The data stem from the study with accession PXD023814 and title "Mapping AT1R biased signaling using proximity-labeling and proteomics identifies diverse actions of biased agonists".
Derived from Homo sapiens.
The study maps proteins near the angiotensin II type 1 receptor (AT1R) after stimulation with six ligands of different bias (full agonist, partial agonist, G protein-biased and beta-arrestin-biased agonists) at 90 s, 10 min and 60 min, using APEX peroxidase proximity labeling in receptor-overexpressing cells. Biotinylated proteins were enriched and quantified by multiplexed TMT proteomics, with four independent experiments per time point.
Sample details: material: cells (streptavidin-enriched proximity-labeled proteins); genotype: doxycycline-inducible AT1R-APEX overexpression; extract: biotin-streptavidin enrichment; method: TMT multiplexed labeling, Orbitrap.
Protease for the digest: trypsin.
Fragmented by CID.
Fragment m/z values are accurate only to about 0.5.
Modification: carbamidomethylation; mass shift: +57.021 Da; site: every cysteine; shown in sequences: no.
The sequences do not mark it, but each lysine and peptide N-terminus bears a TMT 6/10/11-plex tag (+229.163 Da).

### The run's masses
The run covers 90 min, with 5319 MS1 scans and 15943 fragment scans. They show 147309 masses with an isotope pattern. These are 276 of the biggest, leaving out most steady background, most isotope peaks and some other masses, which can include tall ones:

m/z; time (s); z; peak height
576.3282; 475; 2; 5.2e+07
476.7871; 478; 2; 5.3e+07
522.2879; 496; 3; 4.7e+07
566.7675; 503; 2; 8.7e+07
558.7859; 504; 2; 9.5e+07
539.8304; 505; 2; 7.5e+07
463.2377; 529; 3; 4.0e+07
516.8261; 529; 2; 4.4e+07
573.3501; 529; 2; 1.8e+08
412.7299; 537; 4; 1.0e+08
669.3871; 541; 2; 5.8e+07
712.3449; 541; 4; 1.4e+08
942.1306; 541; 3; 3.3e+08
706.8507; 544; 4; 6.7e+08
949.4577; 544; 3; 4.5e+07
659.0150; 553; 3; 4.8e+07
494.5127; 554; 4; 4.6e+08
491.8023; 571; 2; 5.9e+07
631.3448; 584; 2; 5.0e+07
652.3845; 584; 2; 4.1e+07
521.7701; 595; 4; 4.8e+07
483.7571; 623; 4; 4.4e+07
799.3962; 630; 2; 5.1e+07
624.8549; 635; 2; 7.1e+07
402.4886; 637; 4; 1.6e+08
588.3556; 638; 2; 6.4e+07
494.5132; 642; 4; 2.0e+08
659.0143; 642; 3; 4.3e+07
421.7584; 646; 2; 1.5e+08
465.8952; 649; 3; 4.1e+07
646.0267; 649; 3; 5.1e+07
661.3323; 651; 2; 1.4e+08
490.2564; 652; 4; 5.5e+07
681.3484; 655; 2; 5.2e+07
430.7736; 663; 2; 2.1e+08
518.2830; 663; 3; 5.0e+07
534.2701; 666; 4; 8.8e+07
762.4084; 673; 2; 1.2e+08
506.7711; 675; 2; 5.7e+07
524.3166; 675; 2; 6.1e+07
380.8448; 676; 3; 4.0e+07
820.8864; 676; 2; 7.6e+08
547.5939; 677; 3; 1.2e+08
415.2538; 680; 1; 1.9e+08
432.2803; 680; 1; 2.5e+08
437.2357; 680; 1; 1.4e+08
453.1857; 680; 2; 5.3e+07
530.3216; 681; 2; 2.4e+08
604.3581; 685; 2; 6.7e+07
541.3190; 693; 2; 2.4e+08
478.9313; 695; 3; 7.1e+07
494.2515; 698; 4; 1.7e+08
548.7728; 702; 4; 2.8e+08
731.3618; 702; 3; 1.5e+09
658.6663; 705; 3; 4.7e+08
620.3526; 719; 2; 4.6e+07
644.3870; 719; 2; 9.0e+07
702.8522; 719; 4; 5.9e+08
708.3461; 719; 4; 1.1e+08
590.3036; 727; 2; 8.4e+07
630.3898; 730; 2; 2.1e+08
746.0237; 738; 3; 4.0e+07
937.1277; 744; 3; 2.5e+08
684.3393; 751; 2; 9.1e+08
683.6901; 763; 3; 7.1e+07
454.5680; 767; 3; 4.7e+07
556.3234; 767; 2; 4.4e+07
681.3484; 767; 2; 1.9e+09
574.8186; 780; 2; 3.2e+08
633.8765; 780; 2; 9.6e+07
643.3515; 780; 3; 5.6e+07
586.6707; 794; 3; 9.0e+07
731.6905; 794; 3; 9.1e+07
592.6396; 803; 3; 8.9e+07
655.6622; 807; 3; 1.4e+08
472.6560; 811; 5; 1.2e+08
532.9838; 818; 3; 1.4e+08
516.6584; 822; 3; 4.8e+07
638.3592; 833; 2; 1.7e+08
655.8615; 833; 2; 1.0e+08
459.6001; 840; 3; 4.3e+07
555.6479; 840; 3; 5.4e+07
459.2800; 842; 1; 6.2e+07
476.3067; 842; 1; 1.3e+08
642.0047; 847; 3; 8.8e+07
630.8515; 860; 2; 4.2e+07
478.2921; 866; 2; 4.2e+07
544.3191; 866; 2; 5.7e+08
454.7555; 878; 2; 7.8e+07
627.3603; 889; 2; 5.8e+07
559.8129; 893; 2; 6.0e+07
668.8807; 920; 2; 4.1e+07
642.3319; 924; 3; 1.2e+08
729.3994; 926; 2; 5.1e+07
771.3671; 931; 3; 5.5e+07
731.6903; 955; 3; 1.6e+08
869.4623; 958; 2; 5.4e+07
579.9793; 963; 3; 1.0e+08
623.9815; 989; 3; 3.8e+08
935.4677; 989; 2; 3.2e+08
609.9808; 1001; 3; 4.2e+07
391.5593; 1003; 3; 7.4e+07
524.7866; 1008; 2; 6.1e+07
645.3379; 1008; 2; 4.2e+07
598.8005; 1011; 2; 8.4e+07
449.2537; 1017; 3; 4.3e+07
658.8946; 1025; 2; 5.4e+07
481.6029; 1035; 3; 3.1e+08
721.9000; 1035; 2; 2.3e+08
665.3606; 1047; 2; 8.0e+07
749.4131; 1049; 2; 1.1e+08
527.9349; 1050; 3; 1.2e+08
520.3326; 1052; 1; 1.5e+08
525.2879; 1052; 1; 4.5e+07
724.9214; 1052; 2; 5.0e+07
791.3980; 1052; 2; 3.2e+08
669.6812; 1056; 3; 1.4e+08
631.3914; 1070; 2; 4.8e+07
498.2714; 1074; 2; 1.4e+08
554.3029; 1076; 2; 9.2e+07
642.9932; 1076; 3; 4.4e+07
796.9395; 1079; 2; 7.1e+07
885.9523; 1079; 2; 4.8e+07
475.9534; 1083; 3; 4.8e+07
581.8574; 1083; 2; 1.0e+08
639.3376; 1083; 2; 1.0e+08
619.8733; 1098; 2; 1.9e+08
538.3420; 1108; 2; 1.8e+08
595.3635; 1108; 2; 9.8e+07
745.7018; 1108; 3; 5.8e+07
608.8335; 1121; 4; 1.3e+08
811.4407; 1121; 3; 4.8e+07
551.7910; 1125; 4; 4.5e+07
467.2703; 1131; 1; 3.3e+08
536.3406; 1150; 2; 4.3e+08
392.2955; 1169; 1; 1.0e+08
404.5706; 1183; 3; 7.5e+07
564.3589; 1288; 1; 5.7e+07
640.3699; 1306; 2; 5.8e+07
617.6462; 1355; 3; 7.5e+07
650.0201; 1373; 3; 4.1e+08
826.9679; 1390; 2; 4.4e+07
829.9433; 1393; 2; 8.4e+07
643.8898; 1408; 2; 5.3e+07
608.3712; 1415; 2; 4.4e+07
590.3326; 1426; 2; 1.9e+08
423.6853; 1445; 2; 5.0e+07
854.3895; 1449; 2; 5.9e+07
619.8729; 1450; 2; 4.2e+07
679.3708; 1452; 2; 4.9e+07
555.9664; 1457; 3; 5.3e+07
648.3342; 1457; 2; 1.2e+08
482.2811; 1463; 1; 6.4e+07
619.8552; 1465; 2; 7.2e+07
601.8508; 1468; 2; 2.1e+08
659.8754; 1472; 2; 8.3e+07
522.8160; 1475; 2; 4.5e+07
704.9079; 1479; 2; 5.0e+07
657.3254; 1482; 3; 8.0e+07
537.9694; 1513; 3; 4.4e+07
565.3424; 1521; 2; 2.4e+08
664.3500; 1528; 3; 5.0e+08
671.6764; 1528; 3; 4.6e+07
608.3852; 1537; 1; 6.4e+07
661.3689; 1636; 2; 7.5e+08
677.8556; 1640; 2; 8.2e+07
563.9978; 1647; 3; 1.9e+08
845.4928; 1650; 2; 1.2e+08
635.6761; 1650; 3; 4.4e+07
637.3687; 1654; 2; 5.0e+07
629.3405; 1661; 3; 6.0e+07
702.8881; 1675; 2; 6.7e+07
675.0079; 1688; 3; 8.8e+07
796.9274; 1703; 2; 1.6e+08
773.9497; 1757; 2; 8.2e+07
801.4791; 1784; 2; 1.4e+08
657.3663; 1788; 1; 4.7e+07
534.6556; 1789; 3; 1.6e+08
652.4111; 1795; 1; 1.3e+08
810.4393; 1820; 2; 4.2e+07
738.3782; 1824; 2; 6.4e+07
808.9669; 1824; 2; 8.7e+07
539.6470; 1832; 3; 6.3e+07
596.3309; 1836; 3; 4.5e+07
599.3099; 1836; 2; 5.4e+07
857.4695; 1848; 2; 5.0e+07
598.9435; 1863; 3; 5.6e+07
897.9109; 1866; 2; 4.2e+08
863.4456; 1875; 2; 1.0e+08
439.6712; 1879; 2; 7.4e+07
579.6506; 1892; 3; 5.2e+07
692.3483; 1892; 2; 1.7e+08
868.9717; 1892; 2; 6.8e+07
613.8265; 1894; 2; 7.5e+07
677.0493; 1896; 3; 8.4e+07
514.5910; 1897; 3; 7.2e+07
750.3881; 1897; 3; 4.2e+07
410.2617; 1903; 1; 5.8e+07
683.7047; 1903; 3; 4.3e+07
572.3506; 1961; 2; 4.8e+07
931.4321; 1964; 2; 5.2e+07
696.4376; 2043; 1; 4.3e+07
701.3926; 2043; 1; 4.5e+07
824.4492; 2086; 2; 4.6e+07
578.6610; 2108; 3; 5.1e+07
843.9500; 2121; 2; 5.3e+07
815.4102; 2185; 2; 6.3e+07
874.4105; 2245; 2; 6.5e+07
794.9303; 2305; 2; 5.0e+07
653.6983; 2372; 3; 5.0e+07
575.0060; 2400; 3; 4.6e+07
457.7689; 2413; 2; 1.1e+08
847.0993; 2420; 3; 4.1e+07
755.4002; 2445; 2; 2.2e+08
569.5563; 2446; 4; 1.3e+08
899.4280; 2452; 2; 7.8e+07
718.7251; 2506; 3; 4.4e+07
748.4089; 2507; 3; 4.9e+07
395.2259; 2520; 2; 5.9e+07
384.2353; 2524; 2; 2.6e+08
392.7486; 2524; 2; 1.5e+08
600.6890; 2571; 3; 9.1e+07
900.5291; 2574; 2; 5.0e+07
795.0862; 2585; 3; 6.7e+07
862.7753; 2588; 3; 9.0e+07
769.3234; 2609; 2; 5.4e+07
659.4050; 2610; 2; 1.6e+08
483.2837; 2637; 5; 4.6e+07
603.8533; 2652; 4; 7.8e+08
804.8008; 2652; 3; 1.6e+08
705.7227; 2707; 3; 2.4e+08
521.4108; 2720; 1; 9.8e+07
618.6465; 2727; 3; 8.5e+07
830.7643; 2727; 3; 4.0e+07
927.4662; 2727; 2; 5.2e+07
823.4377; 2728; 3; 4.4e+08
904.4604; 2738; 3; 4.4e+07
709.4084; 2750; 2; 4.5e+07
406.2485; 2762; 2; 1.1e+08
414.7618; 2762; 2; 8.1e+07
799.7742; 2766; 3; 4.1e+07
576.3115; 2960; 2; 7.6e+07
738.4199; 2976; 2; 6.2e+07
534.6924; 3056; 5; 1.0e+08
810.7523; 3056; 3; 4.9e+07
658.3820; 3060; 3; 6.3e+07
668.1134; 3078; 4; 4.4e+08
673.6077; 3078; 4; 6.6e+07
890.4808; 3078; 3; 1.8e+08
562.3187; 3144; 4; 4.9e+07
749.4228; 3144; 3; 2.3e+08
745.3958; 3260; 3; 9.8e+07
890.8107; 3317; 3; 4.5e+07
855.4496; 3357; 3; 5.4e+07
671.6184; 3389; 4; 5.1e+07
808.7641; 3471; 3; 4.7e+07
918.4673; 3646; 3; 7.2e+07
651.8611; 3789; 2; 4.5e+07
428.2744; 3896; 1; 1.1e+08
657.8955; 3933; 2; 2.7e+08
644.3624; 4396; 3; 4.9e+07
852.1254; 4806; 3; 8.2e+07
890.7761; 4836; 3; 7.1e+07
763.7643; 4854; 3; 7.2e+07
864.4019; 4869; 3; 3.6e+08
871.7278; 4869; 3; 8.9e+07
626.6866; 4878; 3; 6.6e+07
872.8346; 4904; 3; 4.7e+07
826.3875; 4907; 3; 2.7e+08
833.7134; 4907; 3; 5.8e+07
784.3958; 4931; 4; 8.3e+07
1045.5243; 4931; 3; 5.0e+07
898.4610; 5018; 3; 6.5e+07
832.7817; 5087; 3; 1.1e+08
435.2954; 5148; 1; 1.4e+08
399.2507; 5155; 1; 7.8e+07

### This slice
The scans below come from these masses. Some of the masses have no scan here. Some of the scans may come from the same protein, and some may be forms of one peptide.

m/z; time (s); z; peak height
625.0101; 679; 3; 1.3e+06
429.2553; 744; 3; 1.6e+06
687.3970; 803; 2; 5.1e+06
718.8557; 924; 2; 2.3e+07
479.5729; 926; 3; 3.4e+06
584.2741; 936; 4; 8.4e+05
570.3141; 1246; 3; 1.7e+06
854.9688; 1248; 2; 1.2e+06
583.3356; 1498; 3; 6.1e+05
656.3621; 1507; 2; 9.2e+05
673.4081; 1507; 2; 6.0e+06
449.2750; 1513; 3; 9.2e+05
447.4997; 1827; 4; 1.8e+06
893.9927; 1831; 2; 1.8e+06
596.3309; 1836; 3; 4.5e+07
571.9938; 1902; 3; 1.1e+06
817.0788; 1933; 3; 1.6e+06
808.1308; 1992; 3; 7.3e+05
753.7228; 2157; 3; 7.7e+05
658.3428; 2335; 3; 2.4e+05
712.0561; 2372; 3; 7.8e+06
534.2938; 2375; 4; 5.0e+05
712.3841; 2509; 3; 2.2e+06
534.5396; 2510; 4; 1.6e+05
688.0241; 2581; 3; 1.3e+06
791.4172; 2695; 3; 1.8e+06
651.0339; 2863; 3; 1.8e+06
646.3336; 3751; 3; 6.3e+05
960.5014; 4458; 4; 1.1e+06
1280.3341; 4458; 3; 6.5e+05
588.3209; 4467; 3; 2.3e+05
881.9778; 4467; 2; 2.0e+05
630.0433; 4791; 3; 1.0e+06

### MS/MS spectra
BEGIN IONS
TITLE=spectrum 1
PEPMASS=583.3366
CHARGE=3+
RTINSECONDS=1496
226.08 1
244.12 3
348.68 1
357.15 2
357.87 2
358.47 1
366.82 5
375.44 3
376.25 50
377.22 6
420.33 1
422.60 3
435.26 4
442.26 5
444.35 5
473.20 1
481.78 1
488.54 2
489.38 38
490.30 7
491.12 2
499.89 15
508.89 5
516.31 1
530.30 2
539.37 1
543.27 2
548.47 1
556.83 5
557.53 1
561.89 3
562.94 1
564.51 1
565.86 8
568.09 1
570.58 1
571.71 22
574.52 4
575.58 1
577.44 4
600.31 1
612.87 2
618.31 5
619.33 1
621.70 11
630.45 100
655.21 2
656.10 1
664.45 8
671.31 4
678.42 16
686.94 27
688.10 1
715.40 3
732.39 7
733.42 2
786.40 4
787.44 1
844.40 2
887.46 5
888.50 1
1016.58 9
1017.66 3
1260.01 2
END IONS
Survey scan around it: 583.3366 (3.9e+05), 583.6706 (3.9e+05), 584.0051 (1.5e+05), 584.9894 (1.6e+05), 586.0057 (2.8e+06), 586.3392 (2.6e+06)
Peak labels:
y4^2 366.82
y1 376.25
y1 isotope 377.22
b6-H2O^2 435.26
b2 442.26
b6^2 444.35
y2 489.38
y2 isotope 490.30
b7-H2O^2 499.89
b7^2 508.89
y7-H2O^2 530.30
b3 543.27
b8-H2O^2 556.83
b8^2 565.86
p-H2O^3 577.44
y3 618.31
y3 isotope 619.33
b9-H2O^2 or b9-NH3^2 621.70
b9^2 630.45
b4 671.31
b10^2 686.94
y4-NH3 715.40
y4 732.39
y4 isotope 733.42
b5 786.40
b5 isotope 787.44
b6 887.46
b6 isotope 888.50
b7 1016.58
b7 isotope 1017.66
Proposed peptide: LVTQDTENELK
Match probability: 0.90
Competing matches: none

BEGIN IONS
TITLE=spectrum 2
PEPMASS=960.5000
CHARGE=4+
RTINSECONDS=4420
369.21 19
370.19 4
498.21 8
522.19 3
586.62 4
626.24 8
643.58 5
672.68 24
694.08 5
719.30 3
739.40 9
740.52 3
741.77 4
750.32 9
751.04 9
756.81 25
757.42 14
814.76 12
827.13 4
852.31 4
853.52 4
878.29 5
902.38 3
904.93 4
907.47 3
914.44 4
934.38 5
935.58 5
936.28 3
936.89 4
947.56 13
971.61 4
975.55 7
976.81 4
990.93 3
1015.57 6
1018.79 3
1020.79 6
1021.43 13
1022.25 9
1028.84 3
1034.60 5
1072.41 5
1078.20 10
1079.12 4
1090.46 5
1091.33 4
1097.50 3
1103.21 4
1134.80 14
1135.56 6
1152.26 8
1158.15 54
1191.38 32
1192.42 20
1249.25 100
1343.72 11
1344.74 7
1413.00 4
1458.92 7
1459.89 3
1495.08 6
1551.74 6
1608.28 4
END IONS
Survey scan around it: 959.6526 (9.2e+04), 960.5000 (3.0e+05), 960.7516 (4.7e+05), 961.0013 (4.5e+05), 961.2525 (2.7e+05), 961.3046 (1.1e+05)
Peak labels:
y3 369.21
y5 626.24
y12^2 672.68
b10^2 694.08
y6 739.40
y6 isotope 740.52
b11^2 750.32
b12^2 814.76
b15^2 971.61
y8 1015.57
b16^2 1021.43
b17^2 1078.20
b18^2 1134.80
b19^2 1191.38
y12 1343.72
y12 isotope 1344.74
b24^2 1413.00
Proposed peptide: REDAITQQNTIQNEAVNLLDPGSSYLLQEPPR
Match probability: 0.99
Competing matches: none

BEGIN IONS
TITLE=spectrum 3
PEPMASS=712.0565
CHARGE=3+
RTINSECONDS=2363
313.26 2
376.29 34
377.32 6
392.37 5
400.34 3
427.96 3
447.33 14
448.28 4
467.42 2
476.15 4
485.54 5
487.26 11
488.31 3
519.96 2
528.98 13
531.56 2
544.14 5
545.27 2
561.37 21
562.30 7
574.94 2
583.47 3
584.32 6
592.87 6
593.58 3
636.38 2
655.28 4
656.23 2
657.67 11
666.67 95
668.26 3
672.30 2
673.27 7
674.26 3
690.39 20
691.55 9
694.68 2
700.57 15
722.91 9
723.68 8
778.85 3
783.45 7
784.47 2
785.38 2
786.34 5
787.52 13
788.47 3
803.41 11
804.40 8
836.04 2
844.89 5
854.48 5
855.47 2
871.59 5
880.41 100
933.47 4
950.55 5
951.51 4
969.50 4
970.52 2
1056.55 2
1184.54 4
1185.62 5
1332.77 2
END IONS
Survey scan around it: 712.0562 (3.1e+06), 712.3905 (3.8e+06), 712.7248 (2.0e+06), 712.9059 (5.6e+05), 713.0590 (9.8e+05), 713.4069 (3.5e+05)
Peak labels:
y1 376.29
y1 isotope 377.32
b2 400.34
y2 447.33
y2 isotope 448.28
b3 487.26
b3 isotope 488.31
b9^2 528.98
y3 561.37
y3 isotope 562.30
y8^2 583.47
b4 584.32
b10^2 592.87
b11-H2O^2 657.67
b11^2 666.67
y4 690.39
y4 isotope 691.55
b12^2 722.91
b6 783.45
b6 isotope 784.47
b13^2 787.52
y5 803.41
b7 854.48
b7 isotope 855.47
b15^2 880.41
y6-NH3 933.47
y6 950.55
b8 969.50
b8 isotope 970.52
b9 1056.55
b10 1184.54
Proposed peptide: GLSPAQADSQFLENAK
Match probability: 0.99
Competing matches: none

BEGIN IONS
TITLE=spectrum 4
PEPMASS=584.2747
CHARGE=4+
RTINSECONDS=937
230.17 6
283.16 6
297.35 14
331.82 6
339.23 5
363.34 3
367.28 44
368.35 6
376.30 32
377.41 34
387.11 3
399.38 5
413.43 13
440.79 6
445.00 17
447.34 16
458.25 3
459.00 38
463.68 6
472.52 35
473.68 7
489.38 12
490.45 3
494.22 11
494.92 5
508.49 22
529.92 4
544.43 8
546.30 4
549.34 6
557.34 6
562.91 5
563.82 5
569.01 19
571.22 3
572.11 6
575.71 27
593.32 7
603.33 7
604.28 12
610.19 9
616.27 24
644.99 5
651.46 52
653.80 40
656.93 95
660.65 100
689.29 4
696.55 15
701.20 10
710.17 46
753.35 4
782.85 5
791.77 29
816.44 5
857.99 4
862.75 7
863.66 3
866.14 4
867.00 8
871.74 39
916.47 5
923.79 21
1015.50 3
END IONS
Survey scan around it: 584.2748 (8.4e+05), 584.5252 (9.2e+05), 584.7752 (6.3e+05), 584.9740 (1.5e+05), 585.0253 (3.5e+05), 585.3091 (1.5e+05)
Peak labels: none
Proposed peptide: unidentified

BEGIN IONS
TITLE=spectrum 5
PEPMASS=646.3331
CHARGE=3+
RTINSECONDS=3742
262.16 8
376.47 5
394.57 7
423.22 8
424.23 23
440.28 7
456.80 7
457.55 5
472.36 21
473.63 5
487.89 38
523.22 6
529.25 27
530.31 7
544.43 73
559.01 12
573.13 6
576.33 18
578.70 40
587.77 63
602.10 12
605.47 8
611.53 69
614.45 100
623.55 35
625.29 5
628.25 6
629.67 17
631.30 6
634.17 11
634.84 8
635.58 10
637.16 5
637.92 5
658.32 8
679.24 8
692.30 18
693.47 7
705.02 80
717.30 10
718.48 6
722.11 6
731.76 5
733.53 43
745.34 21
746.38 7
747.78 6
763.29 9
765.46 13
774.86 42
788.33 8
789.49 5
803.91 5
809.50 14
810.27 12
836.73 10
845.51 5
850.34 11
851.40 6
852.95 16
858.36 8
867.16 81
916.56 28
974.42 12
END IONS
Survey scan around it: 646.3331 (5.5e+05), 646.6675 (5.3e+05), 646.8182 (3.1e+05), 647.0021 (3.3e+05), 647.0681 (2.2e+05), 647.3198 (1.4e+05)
Peak labels:
y5 472.36
b8^2 487.89
y6 529.25
y6 isotope 530.31
b9^2 544.43
b10-H2O^2 578.70
b10^2 587.77
b11-H2O^2 614.45
b11^2 623.55
b4-H2O 628.25
y7 692.30
y7 isotope 693.47
b12^2 705.02
b5 717.30
b5 isotope 718.48
b13^2 733.53
y8-H2O 745.34
y8-H2O isotope 746.38
y8 763.29
b6 788.33
b6 isotope 789.49
b7 845.51
y9 850.34
y9 isotope 851.40
b16^2 867.16
b17^2 916.56
b8 974.42
Proposed peptide: DFPGAAGEISAYGPGLVS
Match probability: 0.90
Competing matches: none

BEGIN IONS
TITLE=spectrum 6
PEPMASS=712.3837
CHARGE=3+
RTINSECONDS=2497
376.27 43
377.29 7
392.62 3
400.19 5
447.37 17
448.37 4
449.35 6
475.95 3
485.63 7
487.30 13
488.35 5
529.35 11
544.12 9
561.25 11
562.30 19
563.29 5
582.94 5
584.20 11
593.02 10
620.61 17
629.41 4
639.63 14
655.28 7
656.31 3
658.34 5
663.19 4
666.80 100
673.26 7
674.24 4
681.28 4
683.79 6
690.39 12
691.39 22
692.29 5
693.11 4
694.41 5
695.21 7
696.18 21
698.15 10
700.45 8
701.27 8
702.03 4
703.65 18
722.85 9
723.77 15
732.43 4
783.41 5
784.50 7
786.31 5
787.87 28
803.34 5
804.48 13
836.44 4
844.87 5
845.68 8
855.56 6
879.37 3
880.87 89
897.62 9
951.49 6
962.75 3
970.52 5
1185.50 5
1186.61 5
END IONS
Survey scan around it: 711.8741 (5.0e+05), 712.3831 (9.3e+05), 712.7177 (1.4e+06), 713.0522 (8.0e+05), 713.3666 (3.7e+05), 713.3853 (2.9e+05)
Against scan 3, this peptide measures about 0.98 Da heavier. Shared peaks include scan 3's b9^2, b11^2, b13^2, b15^2, y1, y2, y3 and y4.
Peak labels:
y1 376.27
y1 isotope 377.29
b2 400.19
y2 447.37
y2 isotope 448.37
b3 487.30
b3 isotope 488.35
b9^2 529.35
y3 561.25
b10-H2O^2 or b4 584.20
b11^2 666.80
y4 690.39
b12^2 723.77
b6 784.50
b13^2 787.87
b14^2 844.87
b7 855.56
b15^2 880.87
b8 970.52
b10 1185.50
Proposed peptide: GLSPAQ[+0.9840]ADSQFLENAK
Match probability: 0.95
Competing matches: none

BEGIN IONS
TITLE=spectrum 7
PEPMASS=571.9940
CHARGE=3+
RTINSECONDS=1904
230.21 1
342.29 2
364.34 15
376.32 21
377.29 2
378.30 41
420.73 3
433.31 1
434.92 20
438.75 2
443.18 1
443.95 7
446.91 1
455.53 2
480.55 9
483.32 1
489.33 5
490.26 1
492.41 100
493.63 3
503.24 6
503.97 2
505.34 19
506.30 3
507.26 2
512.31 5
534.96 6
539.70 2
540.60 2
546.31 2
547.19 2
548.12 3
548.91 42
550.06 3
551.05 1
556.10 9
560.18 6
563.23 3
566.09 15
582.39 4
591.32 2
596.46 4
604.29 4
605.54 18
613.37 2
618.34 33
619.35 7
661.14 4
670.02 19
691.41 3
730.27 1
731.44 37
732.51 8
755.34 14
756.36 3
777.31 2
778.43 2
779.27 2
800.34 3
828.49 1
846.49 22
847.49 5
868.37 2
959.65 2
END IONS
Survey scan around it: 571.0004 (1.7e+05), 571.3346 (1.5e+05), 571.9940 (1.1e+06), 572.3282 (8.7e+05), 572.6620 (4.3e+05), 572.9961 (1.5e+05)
Peak labels:
y1 376.32
y1 isotope 377.29
b4^2 378.30
b5^2 434.92
y6^2 480.55
b2 489.33
b2 isotope 490.26
b6^2 492.41
y2 505.34
y2 isotope 506.30
b7^2 or y7^2 548.91
p-H2O^3 566.09
b8^2 605.54
b3 or y3 618.34
b9^2 670.02
y4 731.44
y4 isotope 732.51
b4 755.34
b4 isotope 756.36
y5 846.49
y5 isotope 847.49
Proposed peptide: VCEHLN[+0.9840]LLEK
Match probability: 0.90
Competing matches: none

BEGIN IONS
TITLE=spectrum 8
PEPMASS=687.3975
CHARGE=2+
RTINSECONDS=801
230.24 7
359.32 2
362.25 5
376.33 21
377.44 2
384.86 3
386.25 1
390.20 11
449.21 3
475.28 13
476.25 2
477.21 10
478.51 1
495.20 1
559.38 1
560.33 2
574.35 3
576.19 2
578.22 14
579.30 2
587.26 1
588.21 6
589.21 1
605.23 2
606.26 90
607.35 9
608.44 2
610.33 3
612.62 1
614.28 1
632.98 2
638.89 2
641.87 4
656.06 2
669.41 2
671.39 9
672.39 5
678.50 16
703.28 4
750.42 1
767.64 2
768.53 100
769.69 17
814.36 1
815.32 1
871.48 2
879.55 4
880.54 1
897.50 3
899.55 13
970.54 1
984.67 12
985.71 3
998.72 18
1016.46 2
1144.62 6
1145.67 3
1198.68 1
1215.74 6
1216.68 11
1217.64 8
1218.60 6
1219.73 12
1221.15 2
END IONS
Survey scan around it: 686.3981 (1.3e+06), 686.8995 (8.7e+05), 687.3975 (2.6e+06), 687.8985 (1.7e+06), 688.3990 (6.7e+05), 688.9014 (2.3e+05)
Peak labels:
a1 362.25
y1 376.33
y1 isotope 377.44
y5^2 384.86
b1 390.20
y2 475.28
y2 isotope 476.25
b2 477.21
y3 574.35
a3 578.22
b3-H2O 588.21
b3-H2O isotope 589.21
b3 606.26
b3 isotope 607.35
y4 671.39
y4 isotope 672.39
p-H2O^2 678.50
b4 703.28
y5 768.53
y5 isotope 769.69
y6-H2O 879.55
y6 897.50
b6 899.55
y7 984.67
y7 isotope 985.71
b7 998.72
Proposed peptide: CSEPPVVK
Match probability: 0.99
Competing matches: none

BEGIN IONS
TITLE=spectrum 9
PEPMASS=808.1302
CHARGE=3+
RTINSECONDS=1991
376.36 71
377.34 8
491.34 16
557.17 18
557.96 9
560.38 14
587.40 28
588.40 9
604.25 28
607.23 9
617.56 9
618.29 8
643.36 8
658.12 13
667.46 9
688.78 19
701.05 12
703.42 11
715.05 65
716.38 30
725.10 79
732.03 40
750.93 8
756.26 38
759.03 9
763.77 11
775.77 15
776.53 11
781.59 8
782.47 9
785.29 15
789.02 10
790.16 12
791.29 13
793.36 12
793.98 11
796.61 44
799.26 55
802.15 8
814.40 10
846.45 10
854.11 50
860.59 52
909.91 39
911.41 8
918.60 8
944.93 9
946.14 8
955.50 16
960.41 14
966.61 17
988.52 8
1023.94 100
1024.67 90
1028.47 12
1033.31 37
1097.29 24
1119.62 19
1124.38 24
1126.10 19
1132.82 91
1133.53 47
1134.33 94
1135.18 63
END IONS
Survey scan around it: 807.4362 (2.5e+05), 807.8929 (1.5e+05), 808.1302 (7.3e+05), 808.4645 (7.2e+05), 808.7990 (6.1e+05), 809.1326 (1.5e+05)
Peak labels: none
Proposed peptide: none found

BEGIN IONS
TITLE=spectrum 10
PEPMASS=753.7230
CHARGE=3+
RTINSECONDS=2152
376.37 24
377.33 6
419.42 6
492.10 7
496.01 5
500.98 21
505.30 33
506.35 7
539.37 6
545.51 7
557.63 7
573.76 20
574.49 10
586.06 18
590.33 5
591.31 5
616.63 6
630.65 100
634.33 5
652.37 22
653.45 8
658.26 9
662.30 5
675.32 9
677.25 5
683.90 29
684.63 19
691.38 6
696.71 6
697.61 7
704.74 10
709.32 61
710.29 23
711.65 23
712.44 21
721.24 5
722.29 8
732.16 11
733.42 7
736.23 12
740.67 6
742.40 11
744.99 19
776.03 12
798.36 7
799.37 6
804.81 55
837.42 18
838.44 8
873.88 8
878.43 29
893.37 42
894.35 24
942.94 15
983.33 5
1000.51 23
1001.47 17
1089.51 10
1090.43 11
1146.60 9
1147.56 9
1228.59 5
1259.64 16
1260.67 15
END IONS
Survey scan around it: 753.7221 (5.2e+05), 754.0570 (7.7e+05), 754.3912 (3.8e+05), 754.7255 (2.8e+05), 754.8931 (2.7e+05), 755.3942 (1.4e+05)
Peak labels:
y1 376.37
y1 isotope 377.33
y5^2 419.42
y6^2 500.98
y2 505.30
y2 isotope 506.35
b10^2 573.76
y8^2 586.06
b4 590.33
b11^2 630.65
y3-H2O 634.33
y3 652.37
y3 isotope 653.45
b5 677.25
y10^2 683.90
y4-H2O 691.38
y4 709.32
y4 isotope 710.29
b13^2 776.03
b14^2 804.81
y5 837.42
y5 isotope 838.44
b7 893.37
b7 isotope 894.35
b16^2 942.94
y6 1000.51
y6 isotope 1001.47
b9 1089.51
b10 1146.60
b11 1259.64
b11 isotope 1260.67
Proposed peptide: SDSASSEPVGIYQGFEK
Match probability: 0.99
Competing matches: none

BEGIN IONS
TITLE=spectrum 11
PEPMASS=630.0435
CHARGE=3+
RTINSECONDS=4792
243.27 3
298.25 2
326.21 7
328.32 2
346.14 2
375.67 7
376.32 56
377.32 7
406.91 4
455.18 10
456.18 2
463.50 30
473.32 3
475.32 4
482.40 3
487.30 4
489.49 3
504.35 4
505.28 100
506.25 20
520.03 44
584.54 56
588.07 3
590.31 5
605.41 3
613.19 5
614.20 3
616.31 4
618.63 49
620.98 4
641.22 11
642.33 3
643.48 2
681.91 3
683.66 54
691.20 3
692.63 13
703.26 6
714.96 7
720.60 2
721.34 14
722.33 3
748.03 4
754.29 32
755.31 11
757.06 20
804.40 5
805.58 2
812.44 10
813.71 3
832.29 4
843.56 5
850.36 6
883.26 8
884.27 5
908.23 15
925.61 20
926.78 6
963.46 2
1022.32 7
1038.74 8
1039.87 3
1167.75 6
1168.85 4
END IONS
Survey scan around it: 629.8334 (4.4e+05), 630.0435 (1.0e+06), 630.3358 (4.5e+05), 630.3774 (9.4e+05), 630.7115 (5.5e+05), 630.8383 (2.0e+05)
Peak labels:
y1 376.32
y1 isotope 377.32
b6^2 463.50
y6^2 482.40
y2-H2O 487.30
y2 505.28
y2 isotope 506.25
b7^2 520.03
b8^2 584.54
y3-H2O 616.31
b4 or b10-H2O^2 683.66
b10^2 692.63
y4 721.34
y4 isotope 722.33
b11^2 757.06
b5 812.44
y5 850.36
b6 925.61
b6 isotope 926.78
y6 963.46
b7 1038.74
b7 isotope 1039.87
b8 1167.75
b8 isotope 1168.85
Proposed peptide: LVLQEILESEEK
Match probability: 0.90
Competing matches: none

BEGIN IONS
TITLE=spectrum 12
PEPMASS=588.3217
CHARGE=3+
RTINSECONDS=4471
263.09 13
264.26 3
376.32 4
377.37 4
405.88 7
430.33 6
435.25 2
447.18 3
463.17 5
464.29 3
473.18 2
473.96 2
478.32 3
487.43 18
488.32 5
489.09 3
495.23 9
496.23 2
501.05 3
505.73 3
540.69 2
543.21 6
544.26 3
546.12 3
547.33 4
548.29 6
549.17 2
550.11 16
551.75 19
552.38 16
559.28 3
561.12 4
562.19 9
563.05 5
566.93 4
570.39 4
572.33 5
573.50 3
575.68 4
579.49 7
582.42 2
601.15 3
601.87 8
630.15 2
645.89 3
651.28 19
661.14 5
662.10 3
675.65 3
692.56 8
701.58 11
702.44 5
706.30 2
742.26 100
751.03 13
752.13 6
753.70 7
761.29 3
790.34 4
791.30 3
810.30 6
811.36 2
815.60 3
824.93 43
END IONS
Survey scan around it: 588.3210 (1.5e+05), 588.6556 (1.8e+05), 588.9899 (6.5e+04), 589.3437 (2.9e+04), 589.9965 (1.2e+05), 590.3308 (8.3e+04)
Peak labels:
y2 263.09
b2 430.33
y4 463.17
b7^2 487.43
b8^2 551.75
y5 562.19
b10^2 651.28
b11^2 701.58
b12-H2O^2 742.26
b12^2 751.03
y7 790.34
b6 810.30
b6 isotope 811.36
b13^2 824.93
Proposed peptide: VTPPEGYEVVTVFP
Match probability: 0.90
Competing matches: none

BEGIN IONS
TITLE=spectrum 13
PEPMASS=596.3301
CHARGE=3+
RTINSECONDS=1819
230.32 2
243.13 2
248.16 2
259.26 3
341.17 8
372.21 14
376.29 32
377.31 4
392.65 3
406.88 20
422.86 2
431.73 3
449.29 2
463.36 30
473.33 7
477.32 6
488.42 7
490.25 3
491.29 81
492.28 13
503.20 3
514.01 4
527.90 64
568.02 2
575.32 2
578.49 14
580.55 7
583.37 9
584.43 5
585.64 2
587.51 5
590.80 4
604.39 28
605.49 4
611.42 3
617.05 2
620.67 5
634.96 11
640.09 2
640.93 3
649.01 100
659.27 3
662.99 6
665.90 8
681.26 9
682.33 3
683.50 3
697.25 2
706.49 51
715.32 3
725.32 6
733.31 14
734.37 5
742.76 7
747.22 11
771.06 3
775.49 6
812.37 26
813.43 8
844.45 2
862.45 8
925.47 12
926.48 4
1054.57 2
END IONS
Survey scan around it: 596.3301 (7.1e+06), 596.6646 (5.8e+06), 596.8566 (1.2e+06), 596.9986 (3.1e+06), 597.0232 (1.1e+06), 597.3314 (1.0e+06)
Peak labels:
b4^2 341.17
y1 376.29
y1 isotope 377.31
b5^2 406.88
y5^2 431.73
b6^2 463.36
y2-H2O 473.33
y6^2 488.42
y2 491.29
y2 isotope 492.28
b7^2 527.90
b8-H2O^2 583.37
y3 604.39
y3 isotope 605.49
b9^2 649.01
b4 681.26
b4 isotope 682.33
b10^2 706.49
y4 733.31
y4 isotope 734.37
b5 812.37
b5 isotope 813.43
y5-H2O 844.45
y5 862.45
b6 925.47
b6 isotope 926.48
b7 1054.57
Proposed peptide: HSNLMLEELDK
Match probability: 0.99
Competing matches: none

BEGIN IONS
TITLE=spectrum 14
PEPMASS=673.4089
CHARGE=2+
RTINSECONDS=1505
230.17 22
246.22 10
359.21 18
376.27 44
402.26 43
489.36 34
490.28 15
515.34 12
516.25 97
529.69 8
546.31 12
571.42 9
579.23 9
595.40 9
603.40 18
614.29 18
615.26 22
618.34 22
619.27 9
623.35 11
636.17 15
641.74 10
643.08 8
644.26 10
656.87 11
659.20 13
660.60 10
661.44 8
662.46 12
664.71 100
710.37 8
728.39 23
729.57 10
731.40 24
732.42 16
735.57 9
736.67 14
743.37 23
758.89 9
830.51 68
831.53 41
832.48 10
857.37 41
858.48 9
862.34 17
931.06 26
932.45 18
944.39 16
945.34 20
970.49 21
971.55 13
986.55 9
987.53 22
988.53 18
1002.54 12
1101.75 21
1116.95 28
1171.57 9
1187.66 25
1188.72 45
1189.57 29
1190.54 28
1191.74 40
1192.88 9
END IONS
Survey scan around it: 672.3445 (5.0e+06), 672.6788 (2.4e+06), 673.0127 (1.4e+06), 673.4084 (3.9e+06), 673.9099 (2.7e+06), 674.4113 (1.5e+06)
Peak labels:
y1-NH3 359.21
y1 376.27
y2 489.36
y2 isotope 490.28
b3 516.25
b4 615.26
y3 618.34
y3 isotope 619.27
p-H2O^2 664.71
b5-H2O 710.37
b5 728.39
b5 isotope 729.57
y4 731.40
y5 830.51
y5 isotope 831.53
b6 857.37
b6 isotope 858.48
b7 970.49
b7 isotope 971.55
y7 1002.54
Proposed peptide: NGDVIELK
Match probability: 0.95
Competing matches: none

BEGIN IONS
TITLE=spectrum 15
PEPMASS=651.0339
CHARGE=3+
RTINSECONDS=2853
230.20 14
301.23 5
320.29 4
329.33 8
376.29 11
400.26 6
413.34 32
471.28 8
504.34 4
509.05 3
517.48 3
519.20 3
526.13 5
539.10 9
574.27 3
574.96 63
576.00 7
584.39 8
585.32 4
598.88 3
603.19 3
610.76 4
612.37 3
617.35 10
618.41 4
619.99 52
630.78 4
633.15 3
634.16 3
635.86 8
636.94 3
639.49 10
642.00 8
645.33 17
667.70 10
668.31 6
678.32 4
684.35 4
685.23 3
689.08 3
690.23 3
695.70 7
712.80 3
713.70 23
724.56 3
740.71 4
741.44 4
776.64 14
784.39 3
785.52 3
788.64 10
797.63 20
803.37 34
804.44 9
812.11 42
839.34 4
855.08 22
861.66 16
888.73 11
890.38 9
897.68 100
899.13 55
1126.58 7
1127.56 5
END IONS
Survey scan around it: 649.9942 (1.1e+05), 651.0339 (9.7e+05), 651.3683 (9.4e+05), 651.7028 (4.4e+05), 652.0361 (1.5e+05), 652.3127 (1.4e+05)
Peak labels: none
Proposed peptide: unassigned

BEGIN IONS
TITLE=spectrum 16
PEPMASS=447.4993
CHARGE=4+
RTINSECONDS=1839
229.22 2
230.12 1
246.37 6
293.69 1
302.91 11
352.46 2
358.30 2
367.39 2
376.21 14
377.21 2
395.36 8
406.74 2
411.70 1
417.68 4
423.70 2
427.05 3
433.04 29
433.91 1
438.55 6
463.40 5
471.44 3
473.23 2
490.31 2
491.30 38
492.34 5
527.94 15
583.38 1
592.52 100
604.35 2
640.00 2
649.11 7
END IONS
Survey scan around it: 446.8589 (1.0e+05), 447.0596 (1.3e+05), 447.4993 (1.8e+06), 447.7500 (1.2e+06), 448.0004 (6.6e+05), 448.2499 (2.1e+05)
The same neutral mass as scan 13, at another charge and at about the same time. Recurring here: that scan's b6^2, b7^2, b9^2, y1, y2 and y3.
Peak labels:
y2^2 246.37
y3^2 302.91
y1 376.21
y1 isotope 377.21
b6^2 463.40
y2 491.30
y2 isotope 492.34
b7^2 527.94
b8^2 592.52
y3 604.35
b9^2 649.11
Proposed peptide: HSNLMLEELDK
Match probability: 0.99
Competing matches: none

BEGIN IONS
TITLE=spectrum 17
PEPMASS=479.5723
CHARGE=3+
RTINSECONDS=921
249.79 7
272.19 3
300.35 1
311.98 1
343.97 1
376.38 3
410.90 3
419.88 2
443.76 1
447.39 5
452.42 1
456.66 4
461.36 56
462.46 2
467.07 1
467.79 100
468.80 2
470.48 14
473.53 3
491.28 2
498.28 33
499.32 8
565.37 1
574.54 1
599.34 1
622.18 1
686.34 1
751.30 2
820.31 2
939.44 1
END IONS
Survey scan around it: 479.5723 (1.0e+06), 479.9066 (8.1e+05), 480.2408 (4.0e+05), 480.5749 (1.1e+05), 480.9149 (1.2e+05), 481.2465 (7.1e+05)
Peak labels:
y4^2 249.79
y2 272.19
b4^2 376.38
b5-H2O^2 410.90
b6-H2O^2 461.36
b6^2 470.48
y4 498.28
y4 isotope 499.32
y5 599.34
y6 686.34
b6 939.44
Proposed peptide: NFMESTPEPR
Match probability: 0.99
Competing matches: none

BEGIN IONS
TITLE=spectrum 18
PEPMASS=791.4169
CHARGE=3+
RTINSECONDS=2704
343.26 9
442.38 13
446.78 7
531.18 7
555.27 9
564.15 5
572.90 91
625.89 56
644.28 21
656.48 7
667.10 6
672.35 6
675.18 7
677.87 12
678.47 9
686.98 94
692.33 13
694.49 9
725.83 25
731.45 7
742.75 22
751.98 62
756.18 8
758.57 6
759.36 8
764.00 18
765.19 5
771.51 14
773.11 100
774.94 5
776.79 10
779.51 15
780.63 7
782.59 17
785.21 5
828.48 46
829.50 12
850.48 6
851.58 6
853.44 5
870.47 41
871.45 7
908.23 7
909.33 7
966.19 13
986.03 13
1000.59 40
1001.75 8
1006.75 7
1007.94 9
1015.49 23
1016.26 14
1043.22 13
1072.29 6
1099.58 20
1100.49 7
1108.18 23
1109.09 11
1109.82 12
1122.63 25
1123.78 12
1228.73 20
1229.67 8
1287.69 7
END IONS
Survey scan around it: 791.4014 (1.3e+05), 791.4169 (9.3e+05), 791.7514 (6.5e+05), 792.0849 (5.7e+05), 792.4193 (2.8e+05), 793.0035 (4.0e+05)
Peak labels:
b1 343.26
b2 442.38
b3 555.27
y16^3 572.90
b10^2 625.89
b4 656.48
y12^2 686.98
b11^2 694.49
b12^2 751.98
y14-H2O^2 764.00
y14^2 773.11
b6 828.48
b6 isotope 829.50
b14^2 851.58
y8-NH3 853.44
y8 870.47
y8 isotope 871.45
b15^2 908.23
y18^2 966.19
b8 1000.59
b8 isotope 1001.75
b17^2 1007.94
y19^2 1015.49
b18^2 1043.22
b19^2 1099.58
y10 1122.63
y10 isotope 1123.78
Proposed peptide: IVITGDGDIDHDQALAQAIR, carrying a sodium ion in place of a proton (+21.982 Da) at an undetermined site
Match probability: 0.90
Competing matches: none

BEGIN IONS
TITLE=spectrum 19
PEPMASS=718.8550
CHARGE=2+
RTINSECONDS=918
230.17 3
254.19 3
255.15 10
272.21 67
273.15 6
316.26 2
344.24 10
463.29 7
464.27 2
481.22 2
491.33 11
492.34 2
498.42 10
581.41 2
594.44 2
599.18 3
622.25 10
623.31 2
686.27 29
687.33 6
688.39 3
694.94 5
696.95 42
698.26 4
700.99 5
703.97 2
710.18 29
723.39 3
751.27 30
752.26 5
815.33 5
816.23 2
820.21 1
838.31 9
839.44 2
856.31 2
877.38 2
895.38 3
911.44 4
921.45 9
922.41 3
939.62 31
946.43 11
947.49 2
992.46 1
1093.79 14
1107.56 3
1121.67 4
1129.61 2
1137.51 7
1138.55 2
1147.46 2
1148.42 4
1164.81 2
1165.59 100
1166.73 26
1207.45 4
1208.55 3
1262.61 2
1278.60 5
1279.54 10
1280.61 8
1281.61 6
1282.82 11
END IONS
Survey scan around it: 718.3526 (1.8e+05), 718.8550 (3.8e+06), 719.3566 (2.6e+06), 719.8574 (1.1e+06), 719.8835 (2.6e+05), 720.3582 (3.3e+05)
Same neutral mass as scan 17, in a different charge state and at about the same time. Recurring here: that scan's b6, y2, y4, y5 and y6.
Peak labels:
y2-H2O 254.19
y2-NH3 255.15
y2 272.21
a1 316.26
b1 344.24
a2 463.29
y4-NH3 481.22
b2 491.33
b2 isotope 492.34
y4 498.42
y5-H2O 581.41
a3 594.44
y5 599.18
b3 622.25
b3 isotope 623.31
y6 686.27
y6 isotope 687.33
p-H2O^2 710.18
a4 723.39
b4 751.27
b4 isotope 752.26
y7 815.33
y7 isotope 816.23
b5 838.31
b5 isotope 839.44
a6 911.44
b6-H2O 921.45
b6 939.62
y8 946.43
y8 isotope 947.49
y9 1093.79
a8 1137.51
b8-NH3 1148.42
b8 1165.59
b8 isotope 1166.73
b9 1262.61
Proposed peptide: NFMESTPEPR
Match probability: 0.99
Competing matches: none

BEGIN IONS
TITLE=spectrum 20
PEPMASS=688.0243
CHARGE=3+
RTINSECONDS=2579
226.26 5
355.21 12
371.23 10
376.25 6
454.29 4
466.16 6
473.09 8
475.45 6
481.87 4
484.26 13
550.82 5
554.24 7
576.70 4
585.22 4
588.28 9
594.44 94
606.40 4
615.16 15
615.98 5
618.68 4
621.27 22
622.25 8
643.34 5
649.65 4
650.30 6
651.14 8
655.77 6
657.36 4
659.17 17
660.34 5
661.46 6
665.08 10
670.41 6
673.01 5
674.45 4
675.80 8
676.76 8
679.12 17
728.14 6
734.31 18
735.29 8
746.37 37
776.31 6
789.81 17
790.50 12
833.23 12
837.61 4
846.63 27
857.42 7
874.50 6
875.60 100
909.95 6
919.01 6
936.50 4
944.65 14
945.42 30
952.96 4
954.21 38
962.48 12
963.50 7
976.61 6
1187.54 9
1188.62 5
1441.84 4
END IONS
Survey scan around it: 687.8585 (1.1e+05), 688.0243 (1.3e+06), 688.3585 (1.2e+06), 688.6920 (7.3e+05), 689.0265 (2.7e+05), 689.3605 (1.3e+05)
Peak labels:
y4 371.23
y5-H2O 466.16
y9^2 481.87
y5 484.26
b8^2 550.82
b3 588.28
y11^2 594.44
b9-H2O^2 606.40
b9^2 615.16
y6 621.27
y6 isotope 622.25
b10-H2O^2 655.77
y12^2 or b4 659.17
b10^2 665.08
y7 734.31
y7 isotope 735.29
b5 746.37
b12^2 789.81
b13^2 846.63
b6-H2O 857.42
b16^2 954.21
y9 962.48
y9 isotope 963.50
y11 1187.54
y11 isotope 1188.62
b11 1441.84
Proposed peptide: MNLASEPQEVLHIGSAH
Match probability: 0.99
Competing matches: none

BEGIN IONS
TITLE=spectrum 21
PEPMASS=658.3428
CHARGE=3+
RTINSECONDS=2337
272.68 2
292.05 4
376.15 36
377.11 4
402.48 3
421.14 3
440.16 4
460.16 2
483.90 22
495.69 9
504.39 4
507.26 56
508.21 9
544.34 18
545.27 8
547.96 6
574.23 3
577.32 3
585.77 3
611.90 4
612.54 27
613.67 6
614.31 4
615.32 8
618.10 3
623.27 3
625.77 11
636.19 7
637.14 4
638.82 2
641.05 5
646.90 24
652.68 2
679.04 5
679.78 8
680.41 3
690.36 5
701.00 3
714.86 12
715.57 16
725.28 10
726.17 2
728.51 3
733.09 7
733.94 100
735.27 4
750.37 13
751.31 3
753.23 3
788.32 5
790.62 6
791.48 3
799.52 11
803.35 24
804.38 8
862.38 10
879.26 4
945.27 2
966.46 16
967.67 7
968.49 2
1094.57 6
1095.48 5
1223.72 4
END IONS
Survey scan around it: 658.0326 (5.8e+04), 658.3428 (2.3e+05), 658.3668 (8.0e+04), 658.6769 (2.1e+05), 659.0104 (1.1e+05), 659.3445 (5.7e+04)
Peak labels:
y1 376.15
y1 isotope 377.11
y5^2 440.16
b2 460.16
b6^2 483.90
y6-NH3^2 or y6-H2O^2 495.69
y6^2 504.39
y2 507.26
y2 isotope 508.21
y7^2 585.77
b8^2 612.54
y3 636.19
b4 690.36
b10-H2O^2 or b10-NH3^2 725.28
b10^2 733.94
y4 750.37
y4 isotope 751.31
b11^2 799.52
b5 803.35
b5 isotope 804.38
y5-NH3 862.38
b6 966.46
b7 1094.57
b7 isotope 1095.48
Proposed peptide: VMTELYQENEMK
Match probability: 0.99
Competing matches: none

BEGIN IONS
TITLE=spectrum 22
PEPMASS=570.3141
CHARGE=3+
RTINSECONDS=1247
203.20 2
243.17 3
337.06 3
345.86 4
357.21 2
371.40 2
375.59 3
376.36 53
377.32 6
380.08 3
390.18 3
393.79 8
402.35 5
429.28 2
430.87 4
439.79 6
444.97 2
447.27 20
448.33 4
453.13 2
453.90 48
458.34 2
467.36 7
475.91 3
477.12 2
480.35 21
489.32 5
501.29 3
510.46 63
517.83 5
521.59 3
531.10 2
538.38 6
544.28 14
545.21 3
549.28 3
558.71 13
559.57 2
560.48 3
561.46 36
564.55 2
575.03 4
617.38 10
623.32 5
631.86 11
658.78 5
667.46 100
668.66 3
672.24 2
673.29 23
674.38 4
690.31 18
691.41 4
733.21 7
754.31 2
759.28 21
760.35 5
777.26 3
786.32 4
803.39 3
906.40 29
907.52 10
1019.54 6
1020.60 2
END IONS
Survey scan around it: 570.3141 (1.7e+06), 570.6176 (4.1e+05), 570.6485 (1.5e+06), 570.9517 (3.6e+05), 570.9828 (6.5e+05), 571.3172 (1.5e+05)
Against scan 3, this peptide measures about 425.23 Da lighter. The peaks in common include that scan's y1, y2, y3, y4 and y5. Shifted by that mass, divided by the ion's charge: scan 3's b8 to 544.28 (b3 here), b10 to 759.28 (b5 here), b11^2 to 453.90 (b6^2 here), b12^2 to 510.46 (b7^2 here), b15^2 to 667.46 (b10^2 here).
Peak labels:
y1 376.36
y1 isotope 377.32
y5^2 402.35
y2 447.27
y2 isotope 448.33
b6^2 453.90
y6^2 475.91
b7-H2O^2 501.29
b7^2 510.46
b3 544.28
b3 isotope 545.21
y3 561.46
b9^2 or y9-H2O^2 631.86
b10^2 667.46
y4-NH3 673.29
y4-NH3 isotope 674.38
y4 690.31
y4 isotope 691.41
b5 759.28
b5 isotope 760.35
y5 803.39
b6 906.40
b6 isotope 907.52
b7 1019.54
b7 isotope 1020.60
Proposed peptide: QADSQFLENAK
Match probability: 0.99
Competing matches: none

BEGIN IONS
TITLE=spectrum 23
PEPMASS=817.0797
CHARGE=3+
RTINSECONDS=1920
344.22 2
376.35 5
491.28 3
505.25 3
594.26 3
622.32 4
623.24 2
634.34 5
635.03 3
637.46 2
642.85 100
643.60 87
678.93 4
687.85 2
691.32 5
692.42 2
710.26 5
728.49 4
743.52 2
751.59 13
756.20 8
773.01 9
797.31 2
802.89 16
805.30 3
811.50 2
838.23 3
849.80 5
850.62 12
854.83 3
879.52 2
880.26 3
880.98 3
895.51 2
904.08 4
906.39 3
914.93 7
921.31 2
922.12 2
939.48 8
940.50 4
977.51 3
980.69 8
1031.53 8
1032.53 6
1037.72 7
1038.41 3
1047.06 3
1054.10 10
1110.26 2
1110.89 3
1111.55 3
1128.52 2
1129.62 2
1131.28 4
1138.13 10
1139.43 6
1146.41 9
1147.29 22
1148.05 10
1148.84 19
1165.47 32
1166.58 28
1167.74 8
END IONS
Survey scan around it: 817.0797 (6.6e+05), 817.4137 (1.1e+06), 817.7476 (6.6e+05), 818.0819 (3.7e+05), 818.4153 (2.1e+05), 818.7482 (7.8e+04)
Relative to scan 19, the neutral mass is about 1012.52 Da heavier. Shared peaks include scan 19's b1, b2, b3, b4, b6 and b8.
Peak labels:
b1 344.22
y1 376.35
b2 491.28
y2 505.25
b3 622.32
b3 isotope 623.24
y8^2 642.85
y3 691.32
y3 isotope 692.42
b4 751.59
b6 939.48
b6 isotope 940.50
y6 1031.53
y6 isotope 1032.53
b15^2 1037.72
b8 1165.47
b8 isotope 1166.58
Proposed peptide: NFMESTPEPRPNEWEK
Match probability: 0.99
Competing matches: none

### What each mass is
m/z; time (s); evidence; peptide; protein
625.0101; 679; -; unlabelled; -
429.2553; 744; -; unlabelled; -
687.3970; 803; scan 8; CSEPPVVK; EPB41L2
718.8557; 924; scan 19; NFMESTPEPR; EPB41L2
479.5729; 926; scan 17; NFMESTPEPR; EPB41L2
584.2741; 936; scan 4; unlabelled; -
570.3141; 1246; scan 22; QADSQFLENAK; EPB41L2
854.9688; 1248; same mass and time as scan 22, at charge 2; QADSQFLENAK; EPB41L2
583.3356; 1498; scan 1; LVTQDTENELK; STAT5A (or a close relative)
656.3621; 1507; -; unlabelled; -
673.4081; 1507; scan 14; NGDVIELK; PTPN11
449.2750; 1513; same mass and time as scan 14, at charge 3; NGDVIELK; PTPN11
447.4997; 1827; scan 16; HSNLMLEELDK; EPB41L2
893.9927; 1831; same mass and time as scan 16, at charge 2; HSNLMLEELDK; EPB41L2
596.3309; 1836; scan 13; HSNLMLEELDK; EPB41L2
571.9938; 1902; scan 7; VCEHLN[+0.9840]LLEK; EPB41L2 (or a close relative)
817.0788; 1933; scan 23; NFMESTPEPRPNEWEK; EPB41L2
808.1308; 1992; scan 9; unlabelled; -
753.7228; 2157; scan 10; SDSASSEPVGIYQGFEK; PRKCD
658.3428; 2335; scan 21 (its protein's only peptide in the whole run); VMTELYQENEMK; MIA2 (or a close relative) (rests on one peptide)
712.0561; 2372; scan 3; GLSPAQADSQFLENAK; EPB41L2
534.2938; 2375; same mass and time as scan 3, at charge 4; GLSPAQADSQFLENAK; EPB41L2
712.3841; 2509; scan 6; GLSPAQ[+0.9840]ADSQFLENAK; EPB41L2
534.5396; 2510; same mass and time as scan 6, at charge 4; GLSPAQ[+0.9840]ADSQFLENAK; EPB41L2
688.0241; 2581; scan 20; MNLASEPQEVLHIGSAH; PDLIM1
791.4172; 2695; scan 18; IVITGDGDIDHDQALAQAIR + a sodium ion in place of a proton (+21.982 Da) (site open); EPB41L2
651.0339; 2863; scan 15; unlabelled; -
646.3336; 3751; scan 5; DFPGAAGEISAYGPGLVS; EPB41L2
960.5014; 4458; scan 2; REDAITQQNTIQNEAVNLLDPGSSYLLQEPPR; PAWR
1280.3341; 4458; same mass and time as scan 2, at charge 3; REDAITQQNTIQNEAVNLLDPGSSYLLQEPPR; PAWR
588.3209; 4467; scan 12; VTPPEGYEVVTVFP; PDLIM1
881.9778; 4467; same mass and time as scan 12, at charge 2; VTPPEGYEVVTVFP; PDLIM1
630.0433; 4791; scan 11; LVLQEILESEEK; PDLIM1

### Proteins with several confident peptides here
- Scans 3, 5, 6, 7, 8, 13, 16, 17, 18, 19, 22 and 23: 9 peptides of Band 4.1-like protein 2 (EPB41L2, O43491). These scans cover residues 247-256, 384-399, 566-583, 626-636, 654-669, 867-874 and 958-977 of its 1005 residues. 1 of the peptides could also come from a close relative.
- Scans 11, 12 and 20: 3 peptides of PDZ and LIM domain protein 1 (PDLIM1, O00151). These scans cover residues 104-120, 217-228 and 315-328 of its 329 residues.